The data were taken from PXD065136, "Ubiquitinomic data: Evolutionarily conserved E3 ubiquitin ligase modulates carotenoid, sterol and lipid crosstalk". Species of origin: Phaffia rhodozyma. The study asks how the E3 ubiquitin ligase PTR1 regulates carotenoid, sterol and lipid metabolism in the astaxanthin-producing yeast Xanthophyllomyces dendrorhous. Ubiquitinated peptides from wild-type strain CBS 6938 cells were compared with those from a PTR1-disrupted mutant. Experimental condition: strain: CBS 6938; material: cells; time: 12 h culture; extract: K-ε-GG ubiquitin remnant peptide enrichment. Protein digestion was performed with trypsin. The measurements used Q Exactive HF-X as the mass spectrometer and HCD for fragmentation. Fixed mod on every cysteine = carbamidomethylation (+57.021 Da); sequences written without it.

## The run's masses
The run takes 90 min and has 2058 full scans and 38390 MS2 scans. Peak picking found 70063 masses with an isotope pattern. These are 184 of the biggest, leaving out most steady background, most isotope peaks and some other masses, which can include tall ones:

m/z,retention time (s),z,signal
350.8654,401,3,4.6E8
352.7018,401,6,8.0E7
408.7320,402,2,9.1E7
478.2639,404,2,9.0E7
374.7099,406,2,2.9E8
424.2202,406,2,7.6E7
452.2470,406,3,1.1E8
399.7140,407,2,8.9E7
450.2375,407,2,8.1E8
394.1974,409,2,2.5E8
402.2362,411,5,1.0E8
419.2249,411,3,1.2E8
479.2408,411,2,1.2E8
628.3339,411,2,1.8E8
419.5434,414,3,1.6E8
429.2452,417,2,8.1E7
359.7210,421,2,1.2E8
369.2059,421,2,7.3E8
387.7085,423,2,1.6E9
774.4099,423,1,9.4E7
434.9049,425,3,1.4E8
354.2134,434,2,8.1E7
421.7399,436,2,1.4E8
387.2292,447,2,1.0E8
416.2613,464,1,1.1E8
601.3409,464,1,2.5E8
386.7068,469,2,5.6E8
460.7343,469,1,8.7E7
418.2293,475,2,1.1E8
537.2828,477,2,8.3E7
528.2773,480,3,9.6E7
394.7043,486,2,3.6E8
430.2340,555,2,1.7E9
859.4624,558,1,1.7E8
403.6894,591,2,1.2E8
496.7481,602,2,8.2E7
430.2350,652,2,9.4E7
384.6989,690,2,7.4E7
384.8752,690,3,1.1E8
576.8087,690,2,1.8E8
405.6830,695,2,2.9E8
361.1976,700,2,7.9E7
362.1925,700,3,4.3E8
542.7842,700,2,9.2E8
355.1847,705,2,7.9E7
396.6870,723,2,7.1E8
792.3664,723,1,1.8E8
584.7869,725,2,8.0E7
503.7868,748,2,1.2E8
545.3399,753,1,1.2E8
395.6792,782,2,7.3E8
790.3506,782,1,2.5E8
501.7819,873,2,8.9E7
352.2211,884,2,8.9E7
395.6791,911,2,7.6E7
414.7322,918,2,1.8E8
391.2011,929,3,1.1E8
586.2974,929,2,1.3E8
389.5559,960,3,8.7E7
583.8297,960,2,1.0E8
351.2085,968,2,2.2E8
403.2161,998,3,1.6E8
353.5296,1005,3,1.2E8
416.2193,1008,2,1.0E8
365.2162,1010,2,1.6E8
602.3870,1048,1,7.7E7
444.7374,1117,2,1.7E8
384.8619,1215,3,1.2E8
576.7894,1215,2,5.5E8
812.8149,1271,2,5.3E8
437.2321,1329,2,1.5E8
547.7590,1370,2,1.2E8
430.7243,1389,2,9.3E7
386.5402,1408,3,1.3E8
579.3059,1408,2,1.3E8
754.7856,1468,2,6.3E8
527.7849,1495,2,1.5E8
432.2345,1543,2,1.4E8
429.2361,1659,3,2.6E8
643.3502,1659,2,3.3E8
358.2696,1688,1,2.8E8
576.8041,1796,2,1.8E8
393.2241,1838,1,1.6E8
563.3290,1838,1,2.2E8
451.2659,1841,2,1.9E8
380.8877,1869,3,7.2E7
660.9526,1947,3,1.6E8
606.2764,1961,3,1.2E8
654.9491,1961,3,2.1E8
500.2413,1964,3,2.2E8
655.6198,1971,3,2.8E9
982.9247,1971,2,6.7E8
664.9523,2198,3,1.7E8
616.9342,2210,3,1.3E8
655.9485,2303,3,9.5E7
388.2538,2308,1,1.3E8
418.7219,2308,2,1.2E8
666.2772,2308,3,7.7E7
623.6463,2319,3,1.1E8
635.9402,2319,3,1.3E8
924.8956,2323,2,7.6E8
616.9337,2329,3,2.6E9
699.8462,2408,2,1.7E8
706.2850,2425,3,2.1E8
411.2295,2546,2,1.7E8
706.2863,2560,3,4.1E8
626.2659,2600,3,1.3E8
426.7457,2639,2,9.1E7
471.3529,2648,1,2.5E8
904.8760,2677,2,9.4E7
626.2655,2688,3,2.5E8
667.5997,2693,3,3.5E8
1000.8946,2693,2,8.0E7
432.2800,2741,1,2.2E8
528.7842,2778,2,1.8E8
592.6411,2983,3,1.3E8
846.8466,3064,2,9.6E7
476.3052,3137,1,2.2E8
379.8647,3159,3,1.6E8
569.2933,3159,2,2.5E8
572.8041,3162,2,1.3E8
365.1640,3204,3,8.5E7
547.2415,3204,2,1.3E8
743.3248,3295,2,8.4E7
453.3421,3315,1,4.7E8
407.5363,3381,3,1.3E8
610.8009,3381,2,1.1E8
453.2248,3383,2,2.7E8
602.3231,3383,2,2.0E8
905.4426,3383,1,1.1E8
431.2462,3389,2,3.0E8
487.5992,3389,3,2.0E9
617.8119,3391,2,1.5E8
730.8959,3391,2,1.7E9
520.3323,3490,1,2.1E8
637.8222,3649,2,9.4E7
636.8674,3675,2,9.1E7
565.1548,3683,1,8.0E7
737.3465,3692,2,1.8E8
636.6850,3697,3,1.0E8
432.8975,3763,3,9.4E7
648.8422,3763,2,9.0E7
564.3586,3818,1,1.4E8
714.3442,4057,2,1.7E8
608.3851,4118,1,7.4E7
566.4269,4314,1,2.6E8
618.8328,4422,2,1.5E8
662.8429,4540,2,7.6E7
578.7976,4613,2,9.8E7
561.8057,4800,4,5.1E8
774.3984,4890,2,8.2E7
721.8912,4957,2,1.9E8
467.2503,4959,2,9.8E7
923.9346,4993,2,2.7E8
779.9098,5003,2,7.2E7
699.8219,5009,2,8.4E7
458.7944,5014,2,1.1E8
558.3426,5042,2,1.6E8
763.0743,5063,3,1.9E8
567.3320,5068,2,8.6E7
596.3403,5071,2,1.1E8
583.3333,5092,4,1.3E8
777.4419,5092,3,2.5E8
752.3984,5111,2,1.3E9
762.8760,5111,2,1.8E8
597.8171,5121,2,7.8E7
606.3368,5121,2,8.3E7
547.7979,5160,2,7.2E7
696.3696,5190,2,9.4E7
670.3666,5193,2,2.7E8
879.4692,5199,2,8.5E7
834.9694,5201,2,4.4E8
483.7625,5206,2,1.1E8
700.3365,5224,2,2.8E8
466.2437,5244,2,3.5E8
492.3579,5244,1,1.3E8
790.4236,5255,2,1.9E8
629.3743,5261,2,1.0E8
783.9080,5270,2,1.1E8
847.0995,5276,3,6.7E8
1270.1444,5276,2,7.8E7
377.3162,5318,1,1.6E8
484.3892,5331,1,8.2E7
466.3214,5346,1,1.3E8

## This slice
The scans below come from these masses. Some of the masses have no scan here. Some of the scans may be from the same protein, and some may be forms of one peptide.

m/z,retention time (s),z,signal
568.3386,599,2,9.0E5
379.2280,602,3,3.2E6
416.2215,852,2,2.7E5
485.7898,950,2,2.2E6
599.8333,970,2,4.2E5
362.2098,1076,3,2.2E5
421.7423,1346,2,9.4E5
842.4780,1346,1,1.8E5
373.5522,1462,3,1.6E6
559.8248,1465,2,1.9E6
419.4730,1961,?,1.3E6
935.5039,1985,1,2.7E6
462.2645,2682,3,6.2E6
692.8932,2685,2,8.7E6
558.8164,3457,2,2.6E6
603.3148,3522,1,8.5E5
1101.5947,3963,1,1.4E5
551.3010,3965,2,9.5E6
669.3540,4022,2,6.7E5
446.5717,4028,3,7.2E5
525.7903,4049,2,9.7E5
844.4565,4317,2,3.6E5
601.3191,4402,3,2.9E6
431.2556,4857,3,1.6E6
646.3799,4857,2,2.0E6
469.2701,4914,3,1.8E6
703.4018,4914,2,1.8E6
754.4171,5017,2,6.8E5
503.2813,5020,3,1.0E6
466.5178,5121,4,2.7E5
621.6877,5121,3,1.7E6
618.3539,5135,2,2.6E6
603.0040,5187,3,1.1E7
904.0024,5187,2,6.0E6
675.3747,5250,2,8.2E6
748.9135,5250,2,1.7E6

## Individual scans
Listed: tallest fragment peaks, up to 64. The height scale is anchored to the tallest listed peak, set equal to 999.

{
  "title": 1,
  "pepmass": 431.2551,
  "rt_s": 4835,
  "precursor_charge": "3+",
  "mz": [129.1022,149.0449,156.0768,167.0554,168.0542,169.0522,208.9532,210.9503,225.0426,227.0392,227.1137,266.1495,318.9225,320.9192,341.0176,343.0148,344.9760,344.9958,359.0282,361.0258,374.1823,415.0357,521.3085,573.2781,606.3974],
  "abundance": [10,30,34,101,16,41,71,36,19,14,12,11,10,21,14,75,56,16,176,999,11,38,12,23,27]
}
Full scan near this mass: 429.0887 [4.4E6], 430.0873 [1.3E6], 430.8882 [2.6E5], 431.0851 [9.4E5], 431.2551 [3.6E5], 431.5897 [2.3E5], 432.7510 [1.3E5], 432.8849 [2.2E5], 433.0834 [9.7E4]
Peptide call: LKVPPAIAQFAH
Probability correct: 0.85
Not ruled out: none in contention
Protein: 60S ribosomal protein L8 (A0A0F7SPL4, Phaffia rhodozyma)
Fragment ions: [(156.08, "y1"), (227.11, "y2"), (374.18, "y3"), (573.28, "y5"), (606.40, "b6")]

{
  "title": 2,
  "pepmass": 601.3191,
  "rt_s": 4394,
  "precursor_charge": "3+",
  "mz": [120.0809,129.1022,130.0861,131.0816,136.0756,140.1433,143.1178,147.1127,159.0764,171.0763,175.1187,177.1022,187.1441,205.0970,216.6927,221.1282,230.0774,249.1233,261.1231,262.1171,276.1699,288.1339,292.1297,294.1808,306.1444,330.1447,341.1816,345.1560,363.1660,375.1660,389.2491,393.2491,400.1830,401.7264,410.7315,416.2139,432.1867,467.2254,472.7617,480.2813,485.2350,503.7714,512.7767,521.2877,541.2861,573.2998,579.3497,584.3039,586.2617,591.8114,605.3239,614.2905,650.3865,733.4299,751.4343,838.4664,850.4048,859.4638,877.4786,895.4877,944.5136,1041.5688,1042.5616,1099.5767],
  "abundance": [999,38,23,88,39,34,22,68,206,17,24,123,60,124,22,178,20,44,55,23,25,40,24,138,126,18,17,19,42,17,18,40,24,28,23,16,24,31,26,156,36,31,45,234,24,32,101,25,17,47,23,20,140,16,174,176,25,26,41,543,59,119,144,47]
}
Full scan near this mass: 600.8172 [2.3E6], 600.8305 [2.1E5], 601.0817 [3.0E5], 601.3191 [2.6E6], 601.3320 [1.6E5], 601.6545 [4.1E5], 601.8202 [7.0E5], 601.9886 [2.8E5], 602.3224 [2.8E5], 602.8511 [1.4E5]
Peptide call: TFGIGGDLPPK[+114.0429]TDLTR
Probability correct: 0.98
Not ruled out: none in contention
Protein: 60S ribosomal protein L8 (A0A0F7SPL4, Phaffia rhodozyma)
Fragment ions: [(120.08, "Imm-F"), (175.12, "y1"), (221.13, "a2"), (230.08, "int(GGD)"), (249.12, "b2"), (276.17, "y2"), (288.13, "b3-H2O"), (306.14, "b3"), (389.25, "y3"), (472.76, "y7^2"), (512.78, "y8-NH3^2"), (521.29, "y8^2"), (605.32, "y5"), (944.51, "y7"), (1041.57, "y8")]
Apparently also in the isolation window: TGFGSTAVSVFK, 2+, precursor 600.82. Ions: y1 147.11, b2 159.08, y2 294.18, b4 363.17, y3 393.25, y4 480.28, y5 579.35, y6 650.39, y7 751.43, y8 838.47, y9 895.49, y10 1042.56, y11 1099.58

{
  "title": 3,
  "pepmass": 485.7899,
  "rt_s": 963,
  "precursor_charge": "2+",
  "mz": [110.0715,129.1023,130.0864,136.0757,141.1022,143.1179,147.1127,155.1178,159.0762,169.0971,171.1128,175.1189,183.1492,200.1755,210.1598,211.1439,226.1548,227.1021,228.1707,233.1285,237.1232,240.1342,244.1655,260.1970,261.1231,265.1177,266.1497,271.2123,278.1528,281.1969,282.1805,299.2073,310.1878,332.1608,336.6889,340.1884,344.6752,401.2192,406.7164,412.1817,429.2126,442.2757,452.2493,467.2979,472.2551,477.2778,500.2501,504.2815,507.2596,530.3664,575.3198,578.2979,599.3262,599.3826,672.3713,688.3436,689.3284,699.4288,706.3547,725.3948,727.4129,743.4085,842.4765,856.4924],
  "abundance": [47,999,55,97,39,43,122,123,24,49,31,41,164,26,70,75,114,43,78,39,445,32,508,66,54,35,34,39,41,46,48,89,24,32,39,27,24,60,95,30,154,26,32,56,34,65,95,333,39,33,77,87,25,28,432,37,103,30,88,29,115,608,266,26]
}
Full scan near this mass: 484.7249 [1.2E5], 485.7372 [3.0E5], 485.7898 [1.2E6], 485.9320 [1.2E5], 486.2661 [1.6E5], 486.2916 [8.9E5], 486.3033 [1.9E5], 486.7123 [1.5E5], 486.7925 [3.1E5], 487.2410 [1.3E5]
Peptide call: KVAPAPYPK
Probability correct: 0.99
Not ruled out: none in contention
Protein: 60S ribosomal protein L8 (A0A0F7SPL4, Phaffia rhodozyma)
Fragment ions: [(129.10, "y1-H2O"), (130.09, "y1-NH3"), (136.08, "Imm-Y"), (141.10, "int(AP-CO)"), (143.12, "int(VA-CO)"), (147.11, "y1"), (169.10, "int(AP)"), (171.11, "int(VA)"), (200.18, "a2"), (210.16, "b2-H2O"), (211.14, "b2-NH3"), (226.15, "y2-H2O"), (228.17, "b2"), (233.13, "int(PY-CO)"), (240.13, "int(APA)"), (244.17, "y2"), (261.12, "int(PY)"), (266.15, "int(PAP)"), (271.21, "a3"), (281.20, "b3-H2O"), (282.18, "b3-NH3"), (299.21, "b3"), (332.16, "int(APY)"), (336.69, "y6^2"), (429.21, "int(PAPY)"), (467.30, "b5"), (477.28, "parent-NH3^2"), (504.28, "y4"), (575.32, "y5"), (672.37, "y6"), (727.41, "b7"), (743.41, "y7"), (842.48, "y8")]

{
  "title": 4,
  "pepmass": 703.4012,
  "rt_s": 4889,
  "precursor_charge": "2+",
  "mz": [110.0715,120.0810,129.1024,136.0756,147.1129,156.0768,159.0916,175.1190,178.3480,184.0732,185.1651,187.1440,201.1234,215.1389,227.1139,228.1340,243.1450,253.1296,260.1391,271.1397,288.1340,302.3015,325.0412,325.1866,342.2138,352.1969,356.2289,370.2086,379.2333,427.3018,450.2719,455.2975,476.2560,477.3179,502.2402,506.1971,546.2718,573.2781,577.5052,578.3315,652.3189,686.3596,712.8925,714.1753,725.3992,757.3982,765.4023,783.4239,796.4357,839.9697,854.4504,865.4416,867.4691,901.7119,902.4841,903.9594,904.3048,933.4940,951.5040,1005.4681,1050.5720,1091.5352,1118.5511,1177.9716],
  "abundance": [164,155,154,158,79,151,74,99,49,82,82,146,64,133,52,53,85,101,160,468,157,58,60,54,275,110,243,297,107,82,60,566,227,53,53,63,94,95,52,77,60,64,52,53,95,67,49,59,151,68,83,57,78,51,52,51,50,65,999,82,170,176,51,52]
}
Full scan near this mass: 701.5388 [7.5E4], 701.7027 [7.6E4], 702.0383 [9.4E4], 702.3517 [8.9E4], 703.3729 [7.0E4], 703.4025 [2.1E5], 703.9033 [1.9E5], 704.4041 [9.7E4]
Relative to scan 1, the neutral mass is about 114.04 Da heavier. The peaks in common include that scan's y1, y2 and y5.
Peptide call: LK[+114.0429]VPPAIAQFAH
Probability correct: 0.99
Not ruled out: none in contention
Protein: 60S ribosomal protein L8 (A0A0F7SPL4, Phaffia rhodozyma)
Fragment ions: [(110.07, "Imm-H"), (120.08, "Imm-F"), (156.08, "y1"), (227.11, "y2"), (356.23, "b2"), (379.23, "int(PPAI)"), (427.30, "a3"), (450.27, "int(PPAIA)"), (455.30, "b3"), (476.26, "y9^2"), (502.24, "y4"), (573.28, "y5"), (578.33, "int(PPAIAQ)"), (686.36, "y6"), (757.40, "y7"), (854.45, "y8"), (951.50, "y9"), (1050.57, "y10")]

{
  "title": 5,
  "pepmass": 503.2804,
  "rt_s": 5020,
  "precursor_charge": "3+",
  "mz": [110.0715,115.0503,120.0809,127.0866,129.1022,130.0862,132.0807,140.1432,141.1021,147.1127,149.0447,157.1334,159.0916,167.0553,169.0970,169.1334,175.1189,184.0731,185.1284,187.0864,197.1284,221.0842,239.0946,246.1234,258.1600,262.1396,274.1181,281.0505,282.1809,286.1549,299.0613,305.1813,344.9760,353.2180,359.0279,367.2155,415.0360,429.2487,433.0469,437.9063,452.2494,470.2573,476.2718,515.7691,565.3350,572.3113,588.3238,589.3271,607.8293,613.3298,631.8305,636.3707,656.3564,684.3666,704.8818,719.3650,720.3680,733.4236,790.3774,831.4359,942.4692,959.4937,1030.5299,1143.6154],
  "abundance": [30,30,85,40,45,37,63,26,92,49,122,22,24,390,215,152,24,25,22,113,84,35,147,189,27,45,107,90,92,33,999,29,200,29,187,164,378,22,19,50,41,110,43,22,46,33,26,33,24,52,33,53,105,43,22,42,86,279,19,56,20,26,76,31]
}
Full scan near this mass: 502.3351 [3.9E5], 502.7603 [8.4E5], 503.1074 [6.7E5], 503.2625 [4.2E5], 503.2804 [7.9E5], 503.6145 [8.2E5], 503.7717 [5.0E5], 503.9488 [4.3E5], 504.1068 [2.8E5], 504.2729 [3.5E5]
Peptide call: VPPAIAQFAHTLDK
Probability correct: 0.99
Not ruled out: none in contention
Protein: 60S ribosomal protein L8 (A0A0F7SPL4, Phaffia rhodozyma)
Fragment ions: [(110.07, "Imm-H"), (120.08, "Imm-F"), (129.10, "y1-H2O"), (130.09, "y1-NH3"), (147.11, "y1"), (169.13, "a2"), (197.13, "b2"), (262.14, "y2"), (437.91, "y12^3"), (470.26, "y13^3"), (476.27, "y4"), (515.77, "y9^2"), (572.31, "y10^2"), (607.83, "y11^2"), (613.33, "y5"), (656.36, "y12^2"), (684.37, "y6"), (704.88, "y13^2"), (831.44, "y7"), (942.47, "y8-NH3"), (959.49, "y8"), (1030.53, "y9"), (1143.62, "y10")]

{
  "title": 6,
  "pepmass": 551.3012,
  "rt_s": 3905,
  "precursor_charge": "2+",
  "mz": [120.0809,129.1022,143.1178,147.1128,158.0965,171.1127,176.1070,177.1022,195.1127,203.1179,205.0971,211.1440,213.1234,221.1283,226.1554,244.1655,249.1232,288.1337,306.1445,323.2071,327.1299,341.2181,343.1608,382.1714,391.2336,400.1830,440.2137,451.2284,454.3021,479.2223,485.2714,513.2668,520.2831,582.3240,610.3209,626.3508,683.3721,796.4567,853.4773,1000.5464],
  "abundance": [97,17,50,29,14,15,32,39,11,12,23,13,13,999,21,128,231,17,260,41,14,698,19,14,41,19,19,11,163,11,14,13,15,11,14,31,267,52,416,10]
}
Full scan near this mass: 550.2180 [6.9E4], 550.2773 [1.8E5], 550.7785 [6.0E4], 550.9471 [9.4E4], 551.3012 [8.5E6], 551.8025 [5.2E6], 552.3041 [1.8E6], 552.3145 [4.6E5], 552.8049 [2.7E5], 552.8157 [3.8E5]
Compared with scan 2, this peptide measures about 700.35 Da lighter. Shared peaks include that scan's b2 and b3. Shifted by that mass: that scan's y7 to 244.17 (y2 here), y8 to 341.22 (y3 here).
Peptide call: TFGIGGDLPPK
Probability correct: 0.99
Not ruled out: none in contention
Protein: 60S ribosomal protein L8 (A0A0F7SPL4, Phaffia rhodozyma)
Fragment ions: [(120.08, "Imm-F"), (129.10, "y1-H2O"), (143.12, "int(GI-CO)"), (147.11, "y1"), (171.11, "int(GI)"), (177.10, "int(FG-CO)"), (195.11, "int(PP)"), (205.10, "int(FG)"), (211.14, "int(LP)"), (221.13, "a2"), (226.16, "y2-H2O"), (244.17, "y2"), (249.12, "b2"), (288.13, "b3-H2O"), (306.14, "b3"), (323.21, "y3-H2O"), (341.22, "y3"), (343.16, "int(IGGD)"), (454.30, "y4"), (626.35, "y6"), (683.37, "y7"), (796.46, "y8"), (853.48, "y9"), (1000.55, "y10")]

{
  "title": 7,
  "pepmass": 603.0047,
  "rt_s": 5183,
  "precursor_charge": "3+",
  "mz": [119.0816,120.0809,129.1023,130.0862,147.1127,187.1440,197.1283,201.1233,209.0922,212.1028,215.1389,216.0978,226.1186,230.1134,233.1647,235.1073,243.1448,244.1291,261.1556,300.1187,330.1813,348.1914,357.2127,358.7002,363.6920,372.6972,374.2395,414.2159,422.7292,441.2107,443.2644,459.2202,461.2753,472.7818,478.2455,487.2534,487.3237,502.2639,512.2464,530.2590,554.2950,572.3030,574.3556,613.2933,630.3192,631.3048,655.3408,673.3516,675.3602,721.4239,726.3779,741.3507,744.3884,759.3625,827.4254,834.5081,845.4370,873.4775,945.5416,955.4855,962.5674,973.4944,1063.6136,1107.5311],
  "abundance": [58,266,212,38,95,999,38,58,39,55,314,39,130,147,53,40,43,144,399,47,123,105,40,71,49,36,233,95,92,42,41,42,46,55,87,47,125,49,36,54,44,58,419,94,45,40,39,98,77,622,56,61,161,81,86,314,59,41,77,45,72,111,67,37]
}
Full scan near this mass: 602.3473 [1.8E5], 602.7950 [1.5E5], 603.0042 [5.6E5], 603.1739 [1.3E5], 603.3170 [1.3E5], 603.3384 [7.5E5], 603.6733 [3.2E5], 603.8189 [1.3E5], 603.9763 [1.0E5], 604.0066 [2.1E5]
Peptide call: TLDKNTATQLFSLLNK
Probability correct: 0.99
Not ruled out: none in contention
Protein: 60S ribosomal protein L8 (A0A0F7SPL4, Phaffia rhodozyma)
Fragment ions: [(120.08, "Imm-F"), (129.10, "y1-H2O"), (130.09, "y1-NH3"), (147.11, "y1"), (187.14, "a2"), (197.13, "b2-H2O"), (201.12, "int(SL)"), (212.10, "int(TQ-H2O)"), (215.14, "b2"), (216.10, "int(NT)"), (230.11, "int(TQ)"), (235.11, "int(FS)"), (243.14, "y2-H2O"), (244.13, "y2-NH3"), (261.16, "y2"), (330.18, "int(LFS-H2O)"), (348.19, "int(LFS)"), (357.21, "y3-NH3"), (363.69, "b7-H2O^2"), (372.70, "b7^2"), (374.24, "y3"), (414.22, "b8-H2O^2"), (459.22, "int(DKNT)"), (461.28, "int(LFSL)"), (472.78, "y8-H2O^2"), (478.25, "b9-H2O^2"), (487.25, "b9^2"), (487.32, "y4"), (554.30, "b5-H2O"), (572.30, "b5"), (574.36, "y5"), (655.34, "b6-H2O"), (673.35, "b6"), (721.42, "y6"), (726.38, "b7-H2O"), (744.39, "b7"), (827.43, "b8-H2O"), (834.51, "y7"), (845.44, "b8"), (945.54, "y8-NH3"), (955.49, "b9-H2O"), (962.57, "y8"), (973.49, "b9"), (1063.61, "y9")]

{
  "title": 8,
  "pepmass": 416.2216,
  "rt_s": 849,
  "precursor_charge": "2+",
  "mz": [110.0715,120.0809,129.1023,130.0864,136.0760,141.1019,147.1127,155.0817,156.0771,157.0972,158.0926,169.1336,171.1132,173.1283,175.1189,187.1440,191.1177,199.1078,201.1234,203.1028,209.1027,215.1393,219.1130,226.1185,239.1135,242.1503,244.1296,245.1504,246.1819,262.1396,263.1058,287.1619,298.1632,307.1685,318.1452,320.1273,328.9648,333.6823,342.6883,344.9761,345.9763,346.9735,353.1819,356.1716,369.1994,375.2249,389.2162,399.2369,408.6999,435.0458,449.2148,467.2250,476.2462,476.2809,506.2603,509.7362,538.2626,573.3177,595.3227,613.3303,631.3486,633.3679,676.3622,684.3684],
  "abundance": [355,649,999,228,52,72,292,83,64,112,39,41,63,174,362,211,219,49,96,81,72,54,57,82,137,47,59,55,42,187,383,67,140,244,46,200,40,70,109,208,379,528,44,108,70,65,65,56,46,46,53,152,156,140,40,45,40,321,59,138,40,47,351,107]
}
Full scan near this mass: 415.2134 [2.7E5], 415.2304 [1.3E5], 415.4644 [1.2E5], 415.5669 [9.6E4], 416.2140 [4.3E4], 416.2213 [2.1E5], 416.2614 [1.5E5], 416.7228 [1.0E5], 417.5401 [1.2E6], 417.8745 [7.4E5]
Compared with scan 5, this peptide measures about 676.39 Da lighter. Shared peaks include that scan's y1, y2, y5 and y6.
Peptide call: FAHTLDK
Probability correct: 0.99
Not ruled out: none in contention
Protein: 60S ribosomal protein L8 (A0A0F7SPL4, Phaffia rhodozyma)
Fragment ions: [(110.07, "Imm-H"), (120.08, "Imm-F"), (129.10, "y1-H2O"), (130.09, "y1-NH3"), (147.11, "y1"), (191.12, "a2"), (219.11, "b2"), (244.13, "y2-H2O"), (262.14, "y2"), (298.16, "y5-H2O^2"), (307.17, "y5^2"), (333.68, "y6-H2O^2"), (342.69, "y6^2"), (356.17, "b3"), (375.22, "y3"), (467.23, "int(HTLD)"), (595.32, "y5-H2O"), (613.33, "y5"), (684.37, "y6")]

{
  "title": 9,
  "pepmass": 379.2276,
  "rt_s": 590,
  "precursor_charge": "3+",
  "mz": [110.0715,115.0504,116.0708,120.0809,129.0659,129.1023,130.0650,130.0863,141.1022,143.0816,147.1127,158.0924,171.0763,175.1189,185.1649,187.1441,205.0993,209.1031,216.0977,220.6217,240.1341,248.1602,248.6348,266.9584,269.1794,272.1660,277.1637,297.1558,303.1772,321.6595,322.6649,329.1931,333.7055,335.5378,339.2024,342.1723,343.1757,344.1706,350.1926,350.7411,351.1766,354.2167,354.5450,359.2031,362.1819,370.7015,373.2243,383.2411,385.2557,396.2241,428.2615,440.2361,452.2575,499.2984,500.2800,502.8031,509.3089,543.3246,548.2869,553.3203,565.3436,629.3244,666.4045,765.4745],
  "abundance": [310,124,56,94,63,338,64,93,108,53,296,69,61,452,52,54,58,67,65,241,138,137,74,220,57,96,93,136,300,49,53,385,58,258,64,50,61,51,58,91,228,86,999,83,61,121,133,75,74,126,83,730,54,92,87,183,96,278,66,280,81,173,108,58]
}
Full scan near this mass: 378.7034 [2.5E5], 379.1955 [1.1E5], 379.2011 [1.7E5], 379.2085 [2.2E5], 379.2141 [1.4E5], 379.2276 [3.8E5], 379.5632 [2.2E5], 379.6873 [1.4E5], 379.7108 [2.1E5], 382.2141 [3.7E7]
Peptide call: QK[+114.0429]VILHQR
Probability correct: 0.99
Not ruled out: none in contention
Protein: 60S ribosomal protein L8 (A0A0F7SPL4, Phaffia rhodozyma)
Fragment ions: [(110.07, "Imm-H"), (158.09, "y1-NH3"), (175.12, "y1"), (220.62, "y3^2"), (277.16, "y4^2"), (303.18, "y2"), (333.71, "y5^2"), (373.22, "parent-H2O^3"), (383.24, "y6^2"), (440.24, "y3"), (452.26, "b3-H2O"), (553.32, "y4"), (565.34, "b4-H2O"), (666.40, "y5"), (765.47, "y6")]

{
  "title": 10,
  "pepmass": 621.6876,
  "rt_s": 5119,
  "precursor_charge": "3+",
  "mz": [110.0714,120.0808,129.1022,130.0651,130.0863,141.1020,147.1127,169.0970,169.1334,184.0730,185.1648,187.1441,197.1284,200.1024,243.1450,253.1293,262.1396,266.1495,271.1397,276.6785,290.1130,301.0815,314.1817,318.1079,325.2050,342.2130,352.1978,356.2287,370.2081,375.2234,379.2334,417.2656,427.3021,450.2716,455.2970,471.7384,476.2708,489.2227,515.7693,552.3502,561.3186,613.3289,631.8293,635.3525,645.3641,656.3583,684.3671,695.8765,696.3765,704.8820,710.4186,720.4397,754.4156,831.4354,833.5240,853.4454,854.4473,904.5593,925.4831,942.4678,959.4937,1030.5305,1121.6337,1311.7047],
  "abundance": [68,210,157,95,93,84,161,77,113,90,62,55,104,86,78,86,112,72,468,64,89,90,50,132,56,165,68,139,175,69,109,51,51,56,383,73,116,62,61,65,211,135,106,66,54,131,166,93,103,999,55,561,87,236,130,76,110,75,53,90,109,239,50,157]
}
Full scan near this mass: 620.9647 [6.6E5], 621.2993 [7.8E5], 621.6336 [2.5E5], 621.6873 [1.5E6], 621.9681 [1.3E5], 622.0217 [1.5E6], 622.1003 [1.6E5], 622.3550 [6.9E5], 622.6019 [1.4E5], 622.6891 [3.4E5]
Compared with scan 4, the neutral mass is about 457.25 Da heavier. Shared peaks include that scan's b2 and b3. Shifted by that mass: scan 4's y1 to 613.33 (y5 here), y2 to 684.37 (y6 here), y4 to 959.49 (y8 here), y5 to 1030.53 (y9 here), y8 to 1311.70 (y12 here).
Peptide call: LK[+114.0429]VPPAIAQFAHTLDK
Probability correct: 0.99
Not ruled out: none in contention
Protein: 60S ribosomal protein L8 (A0A0F7SPL4, Phaffia rhodozyma)
Fragment ions: [(110.07, "Imm-H"), (120.08, "Imm-F"), (129.10, "y1-H2O"), (130.09, "y1-NH3"), (141.10, "int(PA-CO)"), (147.11, "y1"), (169.10, "int(PA)"), (169.13, "int(VP-CO)"), (197.13, "int(VP)"), (200.10, "int(AQ)"), (262.14, "y2"), (266.15, "int(PPA)"), (276.68, "b4^2"), (325.21, "b5^2"), (342.21, "int(K[+114.0429]V)"), (352.20, "int(HTL)"), (356.23, "b2"), (375.22, "y3"), (379.23, "int(PPAI)"), (417.27, "b7^2"), (427.30, "a3"), (450.27, "int(PPAIA)"), (455.30, "b3"), (471.74, "y8-NH3^2"), (476.27, "y4"), (515.77, "y9^2"), (552.35, "b4"), (613.33, "y5"), (656.36, "y12^2"), (684.37, "y6"), (695.88, "y13-H2O^2"), (696.38, "y13-H2O^2 iso1"), (704.88, "y13^2"), (720.44, "b6"), (754.42, "y14^2"), (831.44, "y7"), (833.52, "b7"), (904.56, "b8"), (942.47, "y8-NH3"), (959.49, "y8"), (1030.53, "y9"), (1311.70, "y12")]

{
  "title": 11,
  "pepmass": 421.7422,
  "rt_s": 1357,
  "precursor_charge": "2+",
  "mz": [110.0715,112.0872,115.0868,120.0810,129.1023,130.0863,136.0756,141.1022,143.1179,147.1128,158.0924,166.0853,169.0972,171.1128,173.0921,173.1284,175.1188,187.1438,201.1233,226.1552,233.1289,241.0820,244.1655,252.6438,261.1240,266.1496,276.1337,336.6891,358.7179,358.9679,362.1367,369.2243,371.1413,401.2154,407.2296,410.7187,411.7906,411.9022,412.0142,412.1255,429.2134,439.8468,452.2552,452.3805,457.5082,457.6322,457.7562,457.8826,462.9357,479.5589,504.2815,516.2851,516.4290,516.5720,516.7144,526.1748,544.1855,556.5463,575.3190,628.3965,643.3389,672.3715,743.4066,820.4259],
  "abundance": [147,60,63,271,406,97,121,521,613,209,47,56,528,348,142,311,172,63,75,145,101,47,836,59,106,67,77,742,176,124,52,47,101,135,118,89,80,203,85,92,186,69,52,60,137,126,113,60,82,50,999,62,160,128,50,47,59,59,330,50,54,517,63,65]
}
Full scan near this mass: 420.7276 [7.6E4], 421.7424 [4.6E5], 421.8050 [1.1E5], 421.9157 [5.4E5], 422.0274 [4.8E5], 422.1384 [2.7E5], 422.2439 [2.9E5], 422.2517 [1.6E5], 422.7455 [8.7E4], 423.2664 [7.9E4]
Compared with scan 3, the neutral mass is about 128.10 Da lighter. Shared peaks include that scan's y1, y2, y4, y5, y6, y6^2 and y7. Moved by the same mass: scan 3's b3 to 171.11 (b2 here).
Peptide call: VAPAPYPK
Probability correct: 0.99
Not ruled out: none in contention
Protein: 60S ribosomal protein L8 (A0A0F7SPL4, Phaffia rhodozyma)
Fragment ions: [(129.10, "y1-H2O"), (130.09, "y1-NH3"), (136.08, "Imm-Y"), (141.10, "int(AP-CO)"), (143.12, "a2"), (147.11, "y1"), (169.10, "int(AP)"), (171.11, "b2"), (226.16, "y2-H2O"), (233.13, "int(PY-CO)"), (244.17, "y2"), (252.64, "y4^2"), (261.12, "int(PY)"), (266.15, "int(PAP)"), (336.69, "y6^2"), (407.23, "y3"), (429.21, "int(PAPY)"), (504.28, "y4"), (575.32, "y5"), (672.37, "y6"), (743.41, "y7")]

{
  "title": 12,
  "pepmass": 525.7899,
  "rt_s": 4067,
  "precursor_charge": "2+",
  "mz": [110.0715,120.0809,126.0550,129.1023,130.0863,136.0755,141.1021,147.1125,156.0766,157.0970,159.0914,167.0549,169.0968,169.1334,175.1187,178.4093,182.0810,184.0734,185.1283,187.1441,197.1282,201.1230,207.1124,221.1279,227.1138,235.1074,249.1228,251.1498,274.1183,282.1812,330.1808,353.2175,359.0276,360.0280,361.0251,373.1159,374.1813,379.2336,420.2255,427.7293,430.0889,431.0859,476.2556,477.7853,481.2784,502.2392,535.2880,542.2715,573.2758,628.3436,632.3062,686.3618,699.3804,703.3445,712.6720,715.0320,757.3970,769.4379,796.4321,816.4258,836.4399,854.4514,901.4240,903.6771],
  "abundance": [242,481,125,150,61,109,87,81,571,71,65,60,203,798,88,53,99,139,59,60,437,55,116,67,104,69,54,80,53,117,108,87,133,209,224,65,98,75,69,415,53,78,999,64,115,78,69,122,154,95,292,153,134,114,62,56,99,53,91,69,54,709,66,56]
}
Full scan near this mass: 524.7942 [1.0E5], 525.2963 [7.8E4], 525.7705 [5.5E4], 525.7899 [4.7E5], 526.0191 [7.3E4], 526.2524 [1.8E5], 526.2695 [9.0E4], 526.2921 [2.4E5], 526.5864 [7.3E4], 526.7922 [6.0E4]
Against scan 1, this peptide measures about 241.18 Da lighter. The peaks in common include that scan's y1, y2, y3 and y5.
Peptide call: VPPAIAQFAH
Probability correct: 0.99
Not ruled out: none in contention
Protein: 60S ribosomal protein L8 (A0A0F7SPL4, Phaffia rhodozyma)
Fragment ions: [(110.07, "Imm-H"), (120.08, "Imm-F"), (141.10, "int(PA-CO)"), (156.08, "y1"), (169.10, "int(PA)"), (169.13, "a2"), (185.13, "int(AI)"), (197.13, "b2"), (227.11, "y2"), (282.18, "int(PAI)"), (353.22, "int(PAIA)"), (374.18, "y3"), (379.23, "int(PPAI)"), (427.73, "y8^2"), (476.26, "y9^2"), (481.28, "int(PAIAQ)"), (502.24, "y4"), (573.28, "y5"), (628.34, "int(PAIAQF)"), (686.36, "y6"), (757.40, "y7"), (854.45, "y8")]

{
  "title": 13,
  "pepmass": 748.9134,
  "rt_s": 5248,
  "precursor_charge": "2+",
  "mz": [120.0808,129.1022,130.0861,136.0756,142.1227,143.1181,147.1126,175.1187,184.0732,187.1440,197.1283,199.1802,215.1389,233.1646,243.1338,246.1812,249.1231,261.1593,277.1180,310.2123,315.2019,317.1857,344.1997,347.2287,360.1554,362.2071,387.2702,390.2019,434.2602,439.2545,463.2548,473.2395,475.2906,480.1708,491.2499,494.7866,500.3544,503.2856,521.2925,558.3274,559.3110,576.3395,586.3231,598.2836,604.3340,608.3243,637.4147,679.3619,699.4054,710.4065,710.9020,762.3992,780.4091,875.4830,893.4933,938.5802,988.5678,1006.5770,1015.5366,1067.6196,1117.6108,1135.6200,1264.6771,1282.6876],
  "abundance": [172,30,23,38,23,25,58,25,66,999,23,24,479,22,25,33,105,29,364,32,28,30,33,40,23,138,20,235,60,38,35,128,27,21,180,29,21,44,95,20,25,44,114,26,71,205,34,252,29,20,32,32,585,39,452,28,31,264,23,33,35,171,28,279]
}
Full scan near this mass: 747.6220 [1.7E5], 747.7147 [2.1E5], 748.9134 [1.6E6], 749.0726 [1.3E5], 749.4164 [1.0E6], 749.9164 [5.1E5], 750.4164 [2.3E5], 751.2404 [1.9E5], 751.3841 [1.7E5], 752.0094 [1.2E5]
Peptide call: TIFELLTASSSTVK
Probability correct: 0.99
Not ruled out: none in contention
Protein: Coatomer subunit beta (A0A0F7SNR9, Phaffia rhodozyma)
Fragment ions: [(120.08, "Imm-F"), (129.10, "y1-H2O"), (130.09, "y1-NH3"), (147.11, "y1"), (187.14, "a2"), (197.13, "b2-H2O"), (215.14, "b2"), (233.16, "int(IF-CO)"), (243.13, "int(EL)"), (246.18, "y2"), (249.12, "int(FE-CO)"), (261.16, "int(IF)"), (277.12, "int(FE)"), (344.20, "b3-H2O"), (347.23, "y3"), (362.21, "b3"), (390.20, "int(IFE)"), (434.26, "y4"), (463.25, "a4"), (473.24, "b4-H2O"), (491.25, "b4"), (494.79, "y10-H2O^2"), (503.29, "y5-H2O"), (521.29, "y5"), (559.31, "y11-H2O^2"), (576.34, "a5"), (586.32, "b5-H2O"), (604.33, "b5"), (608.32, "y6"), (679.36, "y7"), (699.41, "b6-H2O"), (762.40, "y8-H2O"), (780.41, "y8"), (875.48, "y9-H2O"), (893.49, "y9"), (988.57, "y10-H2O"), (1006.58, "y10"), (1117.61, "y11-H2O"), (1135.62, "y11"), (1264.68, "y12-H2O"), (1282.69, "y12")]

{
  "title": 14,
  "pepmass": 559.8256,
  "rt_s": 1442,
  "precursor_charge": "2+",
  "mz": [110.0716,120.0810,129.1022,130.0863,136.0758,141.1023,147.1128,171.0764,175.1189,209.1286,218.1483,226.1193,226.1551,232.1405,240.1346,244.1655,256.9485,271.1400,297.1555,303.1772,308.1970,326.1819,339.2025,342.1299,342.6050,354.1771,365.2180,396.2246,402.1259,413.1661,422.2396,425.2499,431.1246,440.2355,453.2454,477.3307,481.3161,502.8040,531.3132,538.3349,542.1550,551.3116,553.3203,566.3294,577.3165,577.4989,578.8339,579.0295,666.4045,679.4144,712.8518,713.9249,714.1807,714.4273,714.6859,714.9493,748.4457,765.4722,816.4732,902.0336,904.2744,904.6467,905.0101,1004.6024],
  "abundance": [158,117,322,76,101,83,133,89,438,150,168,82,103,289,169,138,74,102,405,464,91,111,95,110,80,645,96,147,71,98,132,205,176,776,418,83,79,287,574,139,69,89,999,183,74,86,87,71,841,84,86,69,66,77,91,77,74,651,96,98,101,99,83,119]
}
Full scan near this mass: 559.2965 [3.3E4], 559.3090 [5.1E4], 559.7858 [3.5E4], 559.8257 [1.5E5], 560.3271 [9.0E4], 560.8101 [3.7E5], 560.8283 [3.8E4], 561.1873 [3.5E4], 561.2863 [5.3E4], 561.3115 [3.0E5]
Relative to scan 9, this peptide measures about 17.02 Da lighter. The peaks in common include that scan's y1, y2, y3, y4, y5 and y6.
Peptide call: [-17.0265]-QK[+114.0429]VILHQR
Probability correct: 0.99
Not ruled out: none in contention
Protein: 60S ribosomal protein L8 (A0A0F7SPL4, Phaffia rhodozyma)
Fragment ions: [(110.07, "Imm-H"), (175.12, "y1"), (303.18, "y2"), (326.18, "a2"), (354.18, "b2"), (425.25, "a3"), (440.24, "y3"), (453.25, "b3"), (538.33, "a4"), (551.31, "parent-NH3^2"), (553.32, "y4"), (566.33, "b4"), (666.40, "y5"), (679.41, "b5"), (748.45, "y6-NH3"), (765.47, "y6"), (816.47, "b6")]

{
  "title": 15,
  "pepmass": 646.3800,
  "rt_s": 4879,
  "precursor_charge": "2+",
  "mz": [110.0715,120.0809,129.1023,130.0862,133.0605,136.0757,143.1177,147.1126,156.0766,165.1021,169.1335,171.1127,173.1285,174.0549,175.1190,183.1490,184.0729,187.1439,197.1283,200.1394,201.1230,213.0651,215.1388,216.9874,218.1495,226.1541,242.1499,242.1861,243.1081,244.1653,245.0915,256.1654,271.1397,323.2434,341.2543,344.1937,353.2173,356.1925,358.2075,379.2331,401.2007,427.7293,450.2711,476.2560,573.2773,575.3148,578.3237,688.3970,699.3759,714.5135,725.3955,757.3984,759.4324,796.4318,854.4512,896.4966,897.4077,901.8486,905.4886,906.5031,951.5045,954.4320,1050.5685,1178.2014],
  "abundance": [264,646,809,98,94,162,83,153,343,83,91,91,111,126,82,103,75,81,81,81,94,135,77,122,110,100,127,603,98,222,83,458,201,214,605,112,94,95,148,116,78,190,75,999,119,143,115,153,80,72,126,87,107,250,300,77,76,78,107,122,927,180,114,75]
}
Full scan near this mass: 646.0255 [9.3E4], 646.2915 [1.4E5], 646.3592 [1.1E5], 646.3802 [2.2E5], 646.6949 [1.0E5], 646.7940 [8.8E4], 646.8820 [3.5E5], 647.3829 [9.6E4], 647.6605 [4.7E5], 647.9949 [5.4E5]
Against scan 4, the neutral mass is about 114.04 Da lighter. Shared peaks include scan 4's y1, y5, y7, y8, y9, y9^2 and y10. Moved by the same mass: scan 4's b2 to 242.19, b3 to 341.25.
Peptide call: LKVPPAIAQFAH
Probability correct: 0.99
Not ruled out: none in contention
Protein: 60S ribosomal protein L8 (A0A0F7SPL4, Phaffia rhodozyma)
Fragment ions: [(110.07, "Imm-H"), (120.08, "Imm-F"), (156.08, "y1"), (169.13, "int(VP-CO)"), (197.13, "int(VP)"), (242.19, "b2"), (256.17, "int(AIA)"), (323.24, "b3-H2O"), (341.25, "b3"), (353.22, "int(PAIA)"), (379.23, "int(PPAI)"), (427.73, "y8^2"), (450.27, "int(PPAIA)"), (476.26, "y9^2"), (573.28, "y5"), (757.40, "y7"), (854.45, "y8"), (951.50, "y9"), (1050.57, "y10")]

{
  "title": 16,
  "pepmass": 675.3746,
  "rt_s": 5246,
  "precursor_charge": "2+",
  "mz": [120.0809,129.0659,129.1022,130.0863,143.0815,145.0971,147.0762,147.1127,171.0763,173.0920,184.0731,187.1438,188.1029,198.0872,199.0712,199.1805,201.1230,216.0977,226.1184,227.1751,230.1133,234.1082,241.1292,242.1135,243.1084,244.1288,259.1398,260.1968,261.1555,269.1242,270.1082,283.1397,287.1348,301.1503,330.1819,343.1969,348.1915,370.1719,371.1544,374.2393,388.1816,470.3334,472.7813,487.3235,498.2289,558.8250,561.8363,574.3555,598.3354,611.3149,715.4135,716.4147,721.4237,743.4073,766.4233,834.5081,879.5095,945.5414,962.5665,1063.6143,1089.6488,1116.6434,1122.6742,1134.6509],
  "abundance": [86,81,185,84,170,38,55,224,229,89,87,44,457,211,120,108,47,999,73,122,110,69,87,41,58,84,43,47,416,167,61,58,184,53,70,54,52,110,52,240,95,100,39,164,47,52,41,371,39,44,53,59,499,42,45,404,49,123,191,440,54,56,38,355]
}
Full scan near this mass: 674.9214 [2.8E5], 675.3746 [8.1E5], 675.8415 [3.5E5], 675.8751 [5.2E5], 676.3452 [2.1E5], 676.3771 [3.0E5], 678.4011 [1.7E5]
Relative to scan 7, this peptide measures about 457.26 Da lighter. Recurring here: that scan's y2, y3, y4, y5, y6, y7, y8 and y9. Shifted by that mass: scan 7's b6 to 216.10 (b2 here), b7 to 287.13 (b3 here), b8 to 388.18 (b4 here).
Peptide call: NTATQLFSLLNK
Probability correct: 0.99
Not ruled out: none in contention
Protein: 60S ribosomal protein L8 (A0A0F7SPL4, Phaffia rhodozyma)
Fragment ions: [(120.08, "Imm-F"), (129.10, "y1-H2O"), (130.09, "y1-NH3"), (145.10, "int(TA-CO)"), (147.11, "y1"), (173.09, "int(TA)"), (188.10, "a2"), (198.09, "b2-H2O"), (199.07, "b2-NH3"), (199.18, "int(LL-CO)"), (201.12, "int(SL)"), (216.10, "b2"), (227.18, "int(LL)"), (230.11, "int(TQ)"), (244.13, "y2-NH3"), (259.14, "a3"), (261.16, "y2"), (269.12, "b3-H2O"), (270.11, "b3-NH3"), (283.14, "int(ATQ-H2O)"), (287.13, "b3"), (301.15, "int(ATQ)"), (330.18, "int(LFS-H2O)"), (343.20, "int(TQL)"), (348.19, "int(LFS)"), (370.17, "b4-H2O"), (371.15, "b4-NH3"), (374.24, "y3"), (388.18, "b4"), (472.78, "y8-H2O^2"), (487.32, "y4"), (498.23, "b5-H2O"), (558.83, "y10-H2O^2"), (574.36, "y5"), (611.31, "b6-H2O"), (721.42, "y6"), (834.51, "y7"), (945.54, "y8-NH3"), (962.57, "y8"), (1063.61, "y9"), (1116.64, "y10-H2O"), (1134.65, "y10")]

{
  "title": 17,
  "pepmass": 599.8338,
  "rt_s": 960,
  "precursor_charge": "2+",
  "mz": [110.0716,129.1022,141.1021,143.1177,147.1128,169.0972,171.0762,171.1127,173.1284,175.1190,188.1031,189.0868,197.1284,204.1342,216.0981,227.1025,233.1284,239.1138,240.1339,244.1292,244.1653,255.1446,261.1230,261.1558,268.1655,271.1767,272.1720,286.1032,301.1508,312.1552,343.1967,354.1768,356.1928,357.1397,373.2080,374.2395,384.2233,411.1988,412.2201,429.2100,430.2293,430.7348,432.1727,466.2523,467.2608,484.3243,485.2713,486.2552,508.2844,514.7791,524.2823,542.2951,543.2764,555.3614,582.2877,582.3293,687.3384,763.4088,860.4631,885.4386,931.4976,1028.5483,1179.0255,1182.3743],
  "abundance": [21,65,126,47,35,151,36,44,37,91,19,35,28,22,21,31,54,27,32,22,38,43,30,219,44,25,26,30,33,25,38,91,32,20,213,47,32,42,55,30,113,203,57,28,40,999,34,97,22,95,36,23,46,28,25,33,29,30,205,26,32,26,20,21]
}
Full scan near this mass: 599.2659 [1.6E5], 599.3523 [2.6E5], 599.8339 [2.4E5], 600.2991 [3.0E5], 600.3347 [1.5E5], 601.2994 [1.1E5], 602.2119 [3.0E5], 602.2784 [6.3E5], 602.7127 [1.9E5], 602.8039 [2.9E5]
Compared with scan 11, the neutral mass is about 356.18 Da heavier. Recurring here: scan 11's b2 and y1. Moved by the same mass, divided by the ion's charge: that scan's y3 to 763.41 (y6 here), y4 to 860.46 (y7 here), y4^2 to 430.73 (y7^2 here), y5 to 931.50 (y8 here), y6 to 1028.55 (y9 here).
Peptide call: VAPAPYPK[+114.0429]GGK
Probability correct: 0.99
Not ruled out: none in contention
Protein: 60S ribosomal protein L8 (A0A0F7SPL4, Phaffia rhodozyma)
Fragment ions: [(129.10, "y1-H2O"), (143.12, "a2"), (147.11, "y1"), (171.11, "b2"), (204.13, "y2"), (240.13, "int(APA)"), (244.13, "y3-NH3"), (261.16, "y3"), (268.17, "b3"), (429.21, "int(PAPY)"), (430.73, "y7^2"), (466.25, "y8^2"), (514.78, "y9^2"), (763.41, "y6"), (860.46, "y7"), (931.50, "y8"), (1028.55, "y9")]

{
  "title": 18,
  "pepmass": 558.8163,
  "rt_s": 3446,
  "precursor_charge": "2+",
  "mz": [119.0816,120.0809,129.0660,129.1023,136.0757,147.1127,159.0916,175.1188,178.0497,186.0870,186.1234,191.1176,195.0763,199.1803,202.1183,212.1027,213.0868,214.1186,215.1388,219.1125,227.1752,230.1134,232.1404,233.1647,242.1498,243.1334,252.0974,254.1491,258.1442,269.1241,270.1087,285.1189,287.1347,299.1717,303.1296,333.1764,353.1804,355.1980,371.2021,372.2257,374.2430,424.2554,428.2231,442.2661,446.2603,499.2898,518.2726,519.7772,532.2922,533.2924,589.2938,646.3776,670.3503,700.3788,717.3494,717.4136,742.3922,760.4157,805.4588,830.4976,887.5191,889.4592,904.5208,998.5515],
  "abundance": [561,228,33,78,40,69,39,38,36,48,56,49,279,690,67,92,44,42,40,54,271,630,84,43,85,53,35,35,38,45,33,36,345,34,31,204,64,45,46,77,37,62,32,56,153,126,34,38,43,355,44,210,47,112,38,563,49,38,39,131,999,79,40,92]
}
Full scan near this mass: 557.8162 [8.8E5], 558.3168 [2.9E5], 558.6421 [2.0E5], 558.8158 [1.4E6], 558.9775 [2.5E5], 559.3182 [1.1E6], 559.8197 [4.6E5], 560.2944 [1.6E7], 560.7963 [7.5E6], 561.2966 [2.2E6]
Peptide call: TQGIALSLGEK
Probability correct: 0.99
Not ruled out: none in contention
Protein: Coatomer subunit beta (A0A0F7SNR9, Phaffia rhodozyma)
Fragment ions: [(129.10, "y1-H2O"), (147.11, "y1"), (186.09, "int(QG)"), (202.12, "a2"), (212.10, "b2-H2O"), (213.09, "b2-NH3"), (230.11, "b2"), (242.15, "int(GIA)"), (258.14, "y2-H2O"), (269.12, "b3-H2O"), (270.11, "b3-NH3"), (287.13, "b3"), (299.17, "int(QGI)"), (333.18, "y3"), (446.26, "y4"), (499.29, "y10-H2O^2"), (533.29, "y5"), (646.38, "y6"), (717.41, "y7"), (830.50, "y8"), (887.52, "y9"), (998.55, "y10-NH3")]

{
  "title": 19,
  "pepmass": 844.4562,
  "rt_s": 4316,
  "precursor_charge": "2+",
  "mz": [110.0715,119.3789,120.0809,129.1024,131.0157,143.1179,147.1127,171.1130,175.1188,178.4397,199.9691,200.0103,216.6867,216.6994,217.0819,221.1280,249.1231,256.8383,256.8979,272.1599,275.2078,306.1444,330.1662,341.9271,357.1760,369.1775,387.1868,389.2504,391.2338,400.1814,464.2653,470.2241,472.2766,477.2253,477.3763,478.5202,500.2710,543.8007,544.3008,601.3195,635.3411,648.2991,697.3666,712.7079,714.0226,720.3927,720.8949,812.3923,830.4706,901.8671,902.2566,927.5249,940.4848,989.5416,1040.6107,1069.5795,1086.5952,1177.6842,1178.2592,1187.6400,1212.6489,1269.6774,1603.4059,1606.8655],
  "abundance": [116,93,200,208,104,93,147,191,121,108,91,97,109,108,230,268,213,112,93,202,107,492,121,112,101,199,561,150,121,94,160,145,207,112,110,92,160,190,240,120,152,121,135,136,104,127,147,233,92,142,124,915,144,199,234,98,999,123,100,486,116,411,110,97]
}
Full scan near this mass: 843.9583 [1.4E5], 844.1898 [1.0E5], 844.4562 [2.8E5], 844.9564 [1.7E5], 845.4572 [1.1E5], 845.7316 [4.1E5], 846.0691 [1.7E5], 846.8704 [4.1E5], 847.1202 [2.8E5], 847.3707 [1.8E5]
Against scan 2, this peptide measures about 114.04 Da lighter. Shared peaks include that scan's b2, b3, y1 and y3. Shifted by that mass, divided by the ion's charge: scan 2's y7 to 830.47, y8 to 927.52, y8^2 to 464.27.
Peptide call: TFGIGGDLPPKTDLTR
Probability correct: 0.99
Not ruled out: none in contention
Protein: 60S ribosomal protein L8 (A0A0F7SPL4, Phaffia rhodozyma)
Fragment ions: [(120.08, "Imm-F"), (175.12, "y1"), (221.13, "a2"), (249.12, "b2"), (306.14, "b3"), (330.17, "int(TDL)"), (389.25, "y3"), (464.27, "y8^2"), (635.34, "y12^2"), (648.30, "b7"), (720.39, "y14^2"), (720.89, "y14^2 iso1"), (830.47, "y7"), (927.52, "y8"), (1040.61, "y9"), (1212.65, "y11"), (1269.68, "y12")]

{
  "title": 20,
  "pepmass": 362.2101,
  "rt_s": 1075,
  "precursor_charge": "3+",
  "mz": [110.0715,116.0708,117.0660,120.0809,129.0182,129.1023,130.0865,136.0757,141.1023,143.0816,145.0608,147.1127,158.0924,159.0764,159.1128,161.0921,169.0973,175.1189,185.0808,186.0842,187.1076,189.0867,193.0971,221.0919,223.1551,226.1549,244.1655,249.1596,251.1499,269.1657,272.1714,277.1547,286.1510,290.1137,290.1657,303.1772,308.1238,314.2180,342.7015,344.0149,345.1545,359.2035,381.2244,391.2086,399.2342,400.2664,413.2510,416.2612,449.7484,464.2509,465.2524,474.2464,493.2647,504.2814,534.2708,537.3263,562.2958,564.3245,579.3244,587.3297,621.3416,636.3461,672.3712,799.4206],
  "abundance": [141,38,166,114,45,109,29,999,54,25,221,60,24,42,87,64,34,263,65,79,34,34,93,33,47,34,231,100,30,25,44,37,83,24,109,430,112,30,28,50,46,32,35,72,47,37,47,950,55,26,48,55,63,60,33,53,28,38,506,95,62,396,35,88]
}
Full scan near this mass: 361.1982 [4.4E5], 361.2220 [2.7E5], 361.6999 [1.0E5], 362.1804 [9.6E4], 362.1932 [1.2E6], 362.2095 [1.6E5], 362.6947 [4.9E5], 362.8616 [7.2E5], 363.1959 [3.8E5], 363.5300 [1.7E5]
Relative to scan 3, the neutral mass is about 114.04 Da heavier. Recurring here: scan 3's y1, y2, y4 and y6. Moved by the same mass: scan 3's b3 to 413.25.
Peptide call: K[+114.0429]VAPAPYPK
Probability correct: 0.98
Not ruled out: none in contention
Protein: 60S ribosomal protein L8 (A0A0F7SPL4, Phaffia rhodozyma)
Fragment ions: [(129.10, "y1-H2O"), (130.09, "y1-NH3"), (136.08, "Imm-Y"), (147.11, "y1"), (226.15, "y2-H2O"), (244.17, "y2"), (314.22, "a2"), (413.25, "b3"), (504.28, "y4"), (672.37, "y6")]

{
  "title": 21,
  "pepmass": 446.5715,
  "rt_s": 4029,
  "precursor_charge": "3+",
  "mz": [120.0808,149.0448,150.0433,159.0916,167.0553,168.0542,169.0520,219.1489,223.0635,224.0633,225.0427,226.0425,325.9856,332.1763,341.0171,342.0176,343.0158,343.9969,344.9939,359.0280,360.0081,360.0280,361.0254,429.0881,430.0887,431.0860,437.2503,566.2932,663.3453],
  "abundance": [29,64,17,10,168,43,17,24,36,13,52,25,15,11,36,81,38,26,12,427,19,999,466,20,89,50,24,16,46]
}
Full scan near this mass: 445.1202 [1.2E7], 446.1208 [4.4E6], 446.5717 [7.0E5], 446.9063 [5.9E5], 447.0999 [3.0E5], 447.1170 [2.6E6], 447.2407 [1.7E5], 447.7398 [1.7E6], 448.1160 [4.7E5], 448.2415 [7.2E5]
Peptide call: FVK[+114.0429]WPEYVR
Probability correct: 0.90
Not ruled out: none in contention
Protein: 60S ribosomal protein L8 (A0A0F7SPL4, Phaffia rhodozyma)
Fragment ions: [(120.08, "Imm-F"), (159.09, "Imm-W"), (219.15, "a2"), (332.18, "y5^2"), (437.25, "y3"), (566.29, "y4"), (663.35, "y5")]

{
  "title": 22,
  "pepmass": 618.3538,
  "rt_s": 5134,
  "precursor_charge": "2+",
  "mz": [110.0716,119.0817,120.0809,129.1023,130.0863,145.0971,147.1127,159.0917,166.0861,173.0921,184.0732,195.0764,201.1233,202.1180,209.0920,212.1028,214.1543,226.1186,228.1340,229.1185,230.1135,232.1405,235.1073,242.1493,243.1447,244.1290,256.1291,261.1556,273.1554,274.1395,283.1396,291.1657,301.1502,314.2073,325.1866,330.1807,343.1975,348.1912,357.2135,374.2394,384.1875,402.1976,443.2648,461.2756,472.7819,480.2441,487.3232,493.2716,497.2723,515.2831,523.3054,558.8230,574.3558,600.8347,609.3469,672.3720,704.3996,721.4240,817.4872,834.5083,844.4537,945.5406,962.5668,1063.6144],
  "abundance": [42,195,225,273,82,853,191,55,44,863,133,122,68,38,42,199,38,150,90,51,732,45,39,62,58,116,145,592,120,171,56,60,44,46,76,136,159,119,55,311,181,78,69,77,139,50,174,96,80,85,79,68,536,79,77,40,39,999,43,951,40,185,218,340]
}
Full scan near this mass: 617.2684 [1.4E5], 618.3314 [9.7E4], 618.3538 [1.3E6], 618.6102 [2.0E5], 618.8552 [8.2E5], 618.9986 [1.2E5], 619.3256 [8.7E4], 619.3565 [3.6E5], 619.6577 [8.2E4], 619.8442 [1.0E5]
Against scan 16, this peptide measures about 114.04 Da lighter. Shared peaks include that scan's y2, y3, y4, y5, y6, y7, y8 and y9. Shifted by that mass: that scan's b3 to 173.09 (b2 here), b4 to 274.14 (b3 here).
Peptide call: TATQLFSLLNK
Probability correct: 0.99
Not ruled out: none in contention
Protein: 60S ribosomal protein L8 (A0A0F7SPL4, Phaffia rhodozyma)
Fragment ions: [(120.08, "Imm-F"), (129.10, "y1-H2O"), (130.09, "y1-NH3"), (145.10, "a2"), (147.11, "y1"), (173.09, "b2"), (201.12, "int(SL)"), (202.12, "int(TQ-CO)"), (212.10, "int(TQ-H2O)"), (214.15, "int(QL-CO)"), (228.13, "int(LN)"), (230.11, "int(TQ)"), (235.11, "int(FS)"), (242.15, "int(QL)"), (243.14, "y2-H2O"), (244.13, "y2-NH3"), (256.13, "b3-H2O"), (261.16, "y2"), (274.14, "b3"), (283.14, "int(ATQ-H2O)"), (301.15, "int(ATQ)"), (314.21, "int(SLL)"), (325.19, "int(TQL-H2O)"), (330.18, "int(LFS-H2O)"), (343.20, "int(TQL)"), (348.19, "int(LFS)"), (357.21, "y3-NH3"), (374.24, "y3"), (384.19, "b4-H2O"), (402.20, "b4"), (461.28, "int(LFSL)"), (472.78, "y8-H2O^2"), (487.32, "y4"), (497.27, "b5-H2O"), (515.28, "b5"), (523.31, "y9-H2O^2"), (558.82, "y10-H2O^2"), (574.36, "y5"), (609.35, "parent-H2O^2"), (704.40, "y6-NH3"), (721.42, "y6"), (817.49, "y7-NH3"), (834.51, "y7"), (844.45, "b8-H2O"), (945.54, "y8-NH3"), (962.57, "y8"), (1063.61, "y9")]

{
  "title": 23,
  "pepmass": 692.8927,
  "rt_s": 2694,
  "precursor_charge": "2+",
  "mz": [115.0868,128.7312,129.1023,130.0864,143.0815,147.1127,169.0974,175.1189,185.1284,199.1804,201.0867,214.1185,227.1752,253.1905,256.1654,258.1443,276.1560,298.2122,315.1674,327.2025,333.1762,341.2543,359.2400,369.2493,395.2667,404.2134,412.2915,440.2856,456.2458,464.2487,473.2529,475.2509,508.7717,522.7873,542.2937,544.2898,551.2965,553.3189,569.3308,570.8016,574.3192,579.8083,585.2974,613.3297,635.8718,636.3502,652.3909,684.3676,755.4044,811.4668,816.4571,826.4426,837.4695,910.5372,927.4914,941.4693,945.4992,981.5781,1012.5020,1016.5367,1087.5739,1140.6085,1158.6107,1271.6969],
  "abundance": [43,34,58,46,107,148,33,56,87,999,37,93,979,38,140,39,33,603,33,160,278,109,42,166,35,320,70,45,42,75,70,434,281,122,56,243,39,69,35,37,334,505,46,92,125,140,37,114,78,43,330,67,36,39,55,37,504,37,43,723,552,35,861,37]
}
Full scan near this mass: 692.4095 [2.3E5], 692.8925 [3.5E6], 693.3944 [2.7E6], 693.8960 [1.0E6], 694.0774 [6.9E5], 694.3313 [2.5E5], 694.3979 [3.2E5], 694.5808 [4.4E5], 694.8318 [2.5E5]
Peptide call: LLAAAEK[+114.0429]VAAGEK
Probability correct: 0.99
Not ruled out: none in contention
Protein: 60S ribosomal protein L8 (A0A0F7SPL4, Phaffia rhodozyma)
Fragment ions: [(115.09, "int(AA-CO)"), (129.10, "y1-H2O"), (130.09, "y1-NH3"), (143.08, "int(AA)"), (147.11, "y1"), (185.13, "int(LA)"), (199.18, "a2"), (201.09, "int(AE)"), (214.12, "int(AAA)"), (227.18, "b2"), (256.17, "int(LAA)"), (258.14, "y2-H2O"), (276.16, "y2"), (298.21, "b3"), (315.17, "y3-H2O"), (327.20, "int(LAAA)"), (333.18, "y3"), (341.25, "a4"), (369.25, "b4"), (404.21, "y4"), (412.29, "a5"), (440.29, "b5"), (464.25, "y8-H2O^2"), (473.25, "y8^2"), (475.25, "y5"), (508.77, "y9^2"), (542.29, "int(AEK[+114.0429]V)"), (544.29, "y10^2"), (569.33, "b6"), (570.80, "y11-H2O^2"), (574.32, "y6"), (579.81, "y11^2"), (636.35, "y12^2"), (811.47, "b7"), (816.46, "y7"), (910.54, "b8"), (927.49, "y8-H2O"), (945.50, "y8"), (981.58, "b9"), (1016.54, "y9"), (1087.57, "y10"), (1140.61, "y11-H2O"), (1158.61, "y11"), (1271.70, "y12")]

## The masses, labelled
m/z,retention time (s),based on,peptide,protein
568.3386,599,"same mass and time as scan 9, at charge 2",QK[+114.0429]VILHQR,60S ribosomal protein L8 (A0A0F7SPL4)
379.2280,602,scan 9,QK[+114.0429]VILHQR,60S ribosomal protein L8 (A0A0F7SPL4)
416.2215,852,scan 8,FAHTLDK,60S ribosomal protein L8 (A0A0F7SPL4)
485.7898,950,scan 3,KVAPAPYPK,60S ribosomal protein L8 (A0A0F7SPL4)
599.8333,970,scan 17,VAPAPYPK[+114.0429]GGK,60S ribosomal protein L8 (A0A0F7SPL4)
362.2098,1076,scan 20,K[+114.0429]VAPAPYPK,60S ribosomal protein L8 (A0A0F7SPL4)
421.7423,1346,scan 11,VAPAPYPK,60S ribosomal protein L8 (A0A0F7SPL4)
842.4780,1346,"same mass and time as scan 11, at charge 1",VAPAPYPK,60S ribosomal protein L8 (A0A0F7SPL4)
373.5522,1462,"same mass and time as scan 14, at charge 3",[-17.0265]-QK[+114.0429]VILHQR,60S ribosomal protein L8 (A0A0F7SPL4)
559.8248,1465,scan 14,[-17.0265]-QK[+114.0429]VILHQR,60S ribosomal protein L8 (A0A0F7SPL4)
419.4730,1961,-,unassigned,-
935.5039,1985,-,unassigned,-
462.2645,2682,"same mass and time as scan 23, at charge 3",LLAAAEK[+114.0429]VAAGEK,60S ribosomal protein L8 (A0A0F7SPL4)
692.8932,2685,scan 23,LLAAAEK[+114.0429]VAAGEK,60S ribosomal protein L8 (A0A0F7SPL4)
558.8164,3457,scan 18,TQGIALSLGEK,Coatomer subunit beta (A0A0F7SNR9)
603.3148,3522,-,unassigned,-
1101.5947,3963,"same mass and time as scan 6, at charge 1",TFGIGGDLPPK,60S ribosomal protein L8 (A0A0F7SPL4)
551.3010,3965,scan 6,TFGIGGDLPPK,60S ribosomal protein L8 (A0A0F7SPL4)
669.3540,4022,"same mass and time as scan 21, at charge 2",FVK[+114.0429]WPEYVR,60S ribosomal protein L8 (A0A0F7SPL4)
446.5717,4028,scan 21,FVK[+114.0429]WPEYVR,60S ribosomal protein L8 (A0A0F7SPL4)
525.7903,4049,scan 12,VPPAIAQFAH,60S ribosomal protein L8 (A0A0F7SPL4)
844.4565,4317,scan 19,TFGIGGDLPPKTDLTR,60S ribosomal protein L8 (A0A0F7SPL4)
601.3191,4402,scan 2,TFGIGGDLPPK[+114.0429]TDLTR,60S ribosomal protein L8 (A0A0F7SPL4)
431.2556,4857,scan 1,LKVPPAIAQFAH,60S ribosomal protein L8 (A0A0F7SPL4)
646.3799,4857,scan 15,LKVPPAIAQFAH,60S ribosomal protein L8 (A0A0F7SPL4)
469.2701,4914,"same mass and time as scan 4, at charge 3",LK[+114.0429]VPPAIAQFAH,60S ribosomal protein L8 (A0A0F7SPL4)
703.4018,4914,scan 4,LK[+114.0429]VPPAIAQFAH,60S ribosomal protein L8 (A0A0F7SPL4)
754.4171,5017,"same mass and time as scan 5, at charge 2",VPPAIAQFAHTLDK,60S ribosomal protein L8 (A0A0F7SPL4)
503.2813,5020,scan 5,VPPAIAQFAHTLDK,60S ribosomal protein L8 (A0A0F7SPL4)
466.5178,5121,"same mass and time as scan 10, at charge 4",LK[+114.0429]VPPAIAQFAHTLDK,60S ribosomal protein L8 (A0A0F7SPL4)
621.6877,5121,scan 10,LK[+114.0429]VPPAIAQFAHTLDK,60S ribosomal protein L8 (A0A0F7SPL4)
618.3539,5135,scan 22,TATQLFSLLNK,60S ribosomal protein L8 (A0A0F7SPL4)
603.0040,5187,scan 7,TLDKNTATQLFSLLNK,60S ribosomal protein L8 (A0A0F7SPL4)
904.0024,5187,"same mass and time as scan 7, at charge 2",TLDKNTATQLFSLLNK,60S ribosomal protein L8 (A0A0F7SPL4)
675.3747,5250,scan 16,NTATQLFSLLNK,60S ribosomal protein L8 (A0A0F7SPL4)
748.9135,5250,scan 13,TIFELLTASSSTVK,Coatomer subunit beta (A0A0F7SNR9)

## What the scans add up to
- Scans 1, 2, 3, 4, 5, 6, 7, 8, 9, 10, 11, 12, 14, 15, 16, 17, 19, 20, 21, 22 and 23: 16 peptides of 60S ribosomal protein L8 (A0A0F7SPL4, Phaffia rhodozyma). These scans cover residues 10-21, 35-59, 63-98 and 111-123 of its 267 residues.
- Scans 13 and 18: 2 peptides of Coatomer subunit beta (A0A0F7SNR9, Phaffia rhodozyma). These scans cover residues 248-261 and 937-947 of its 957 residues.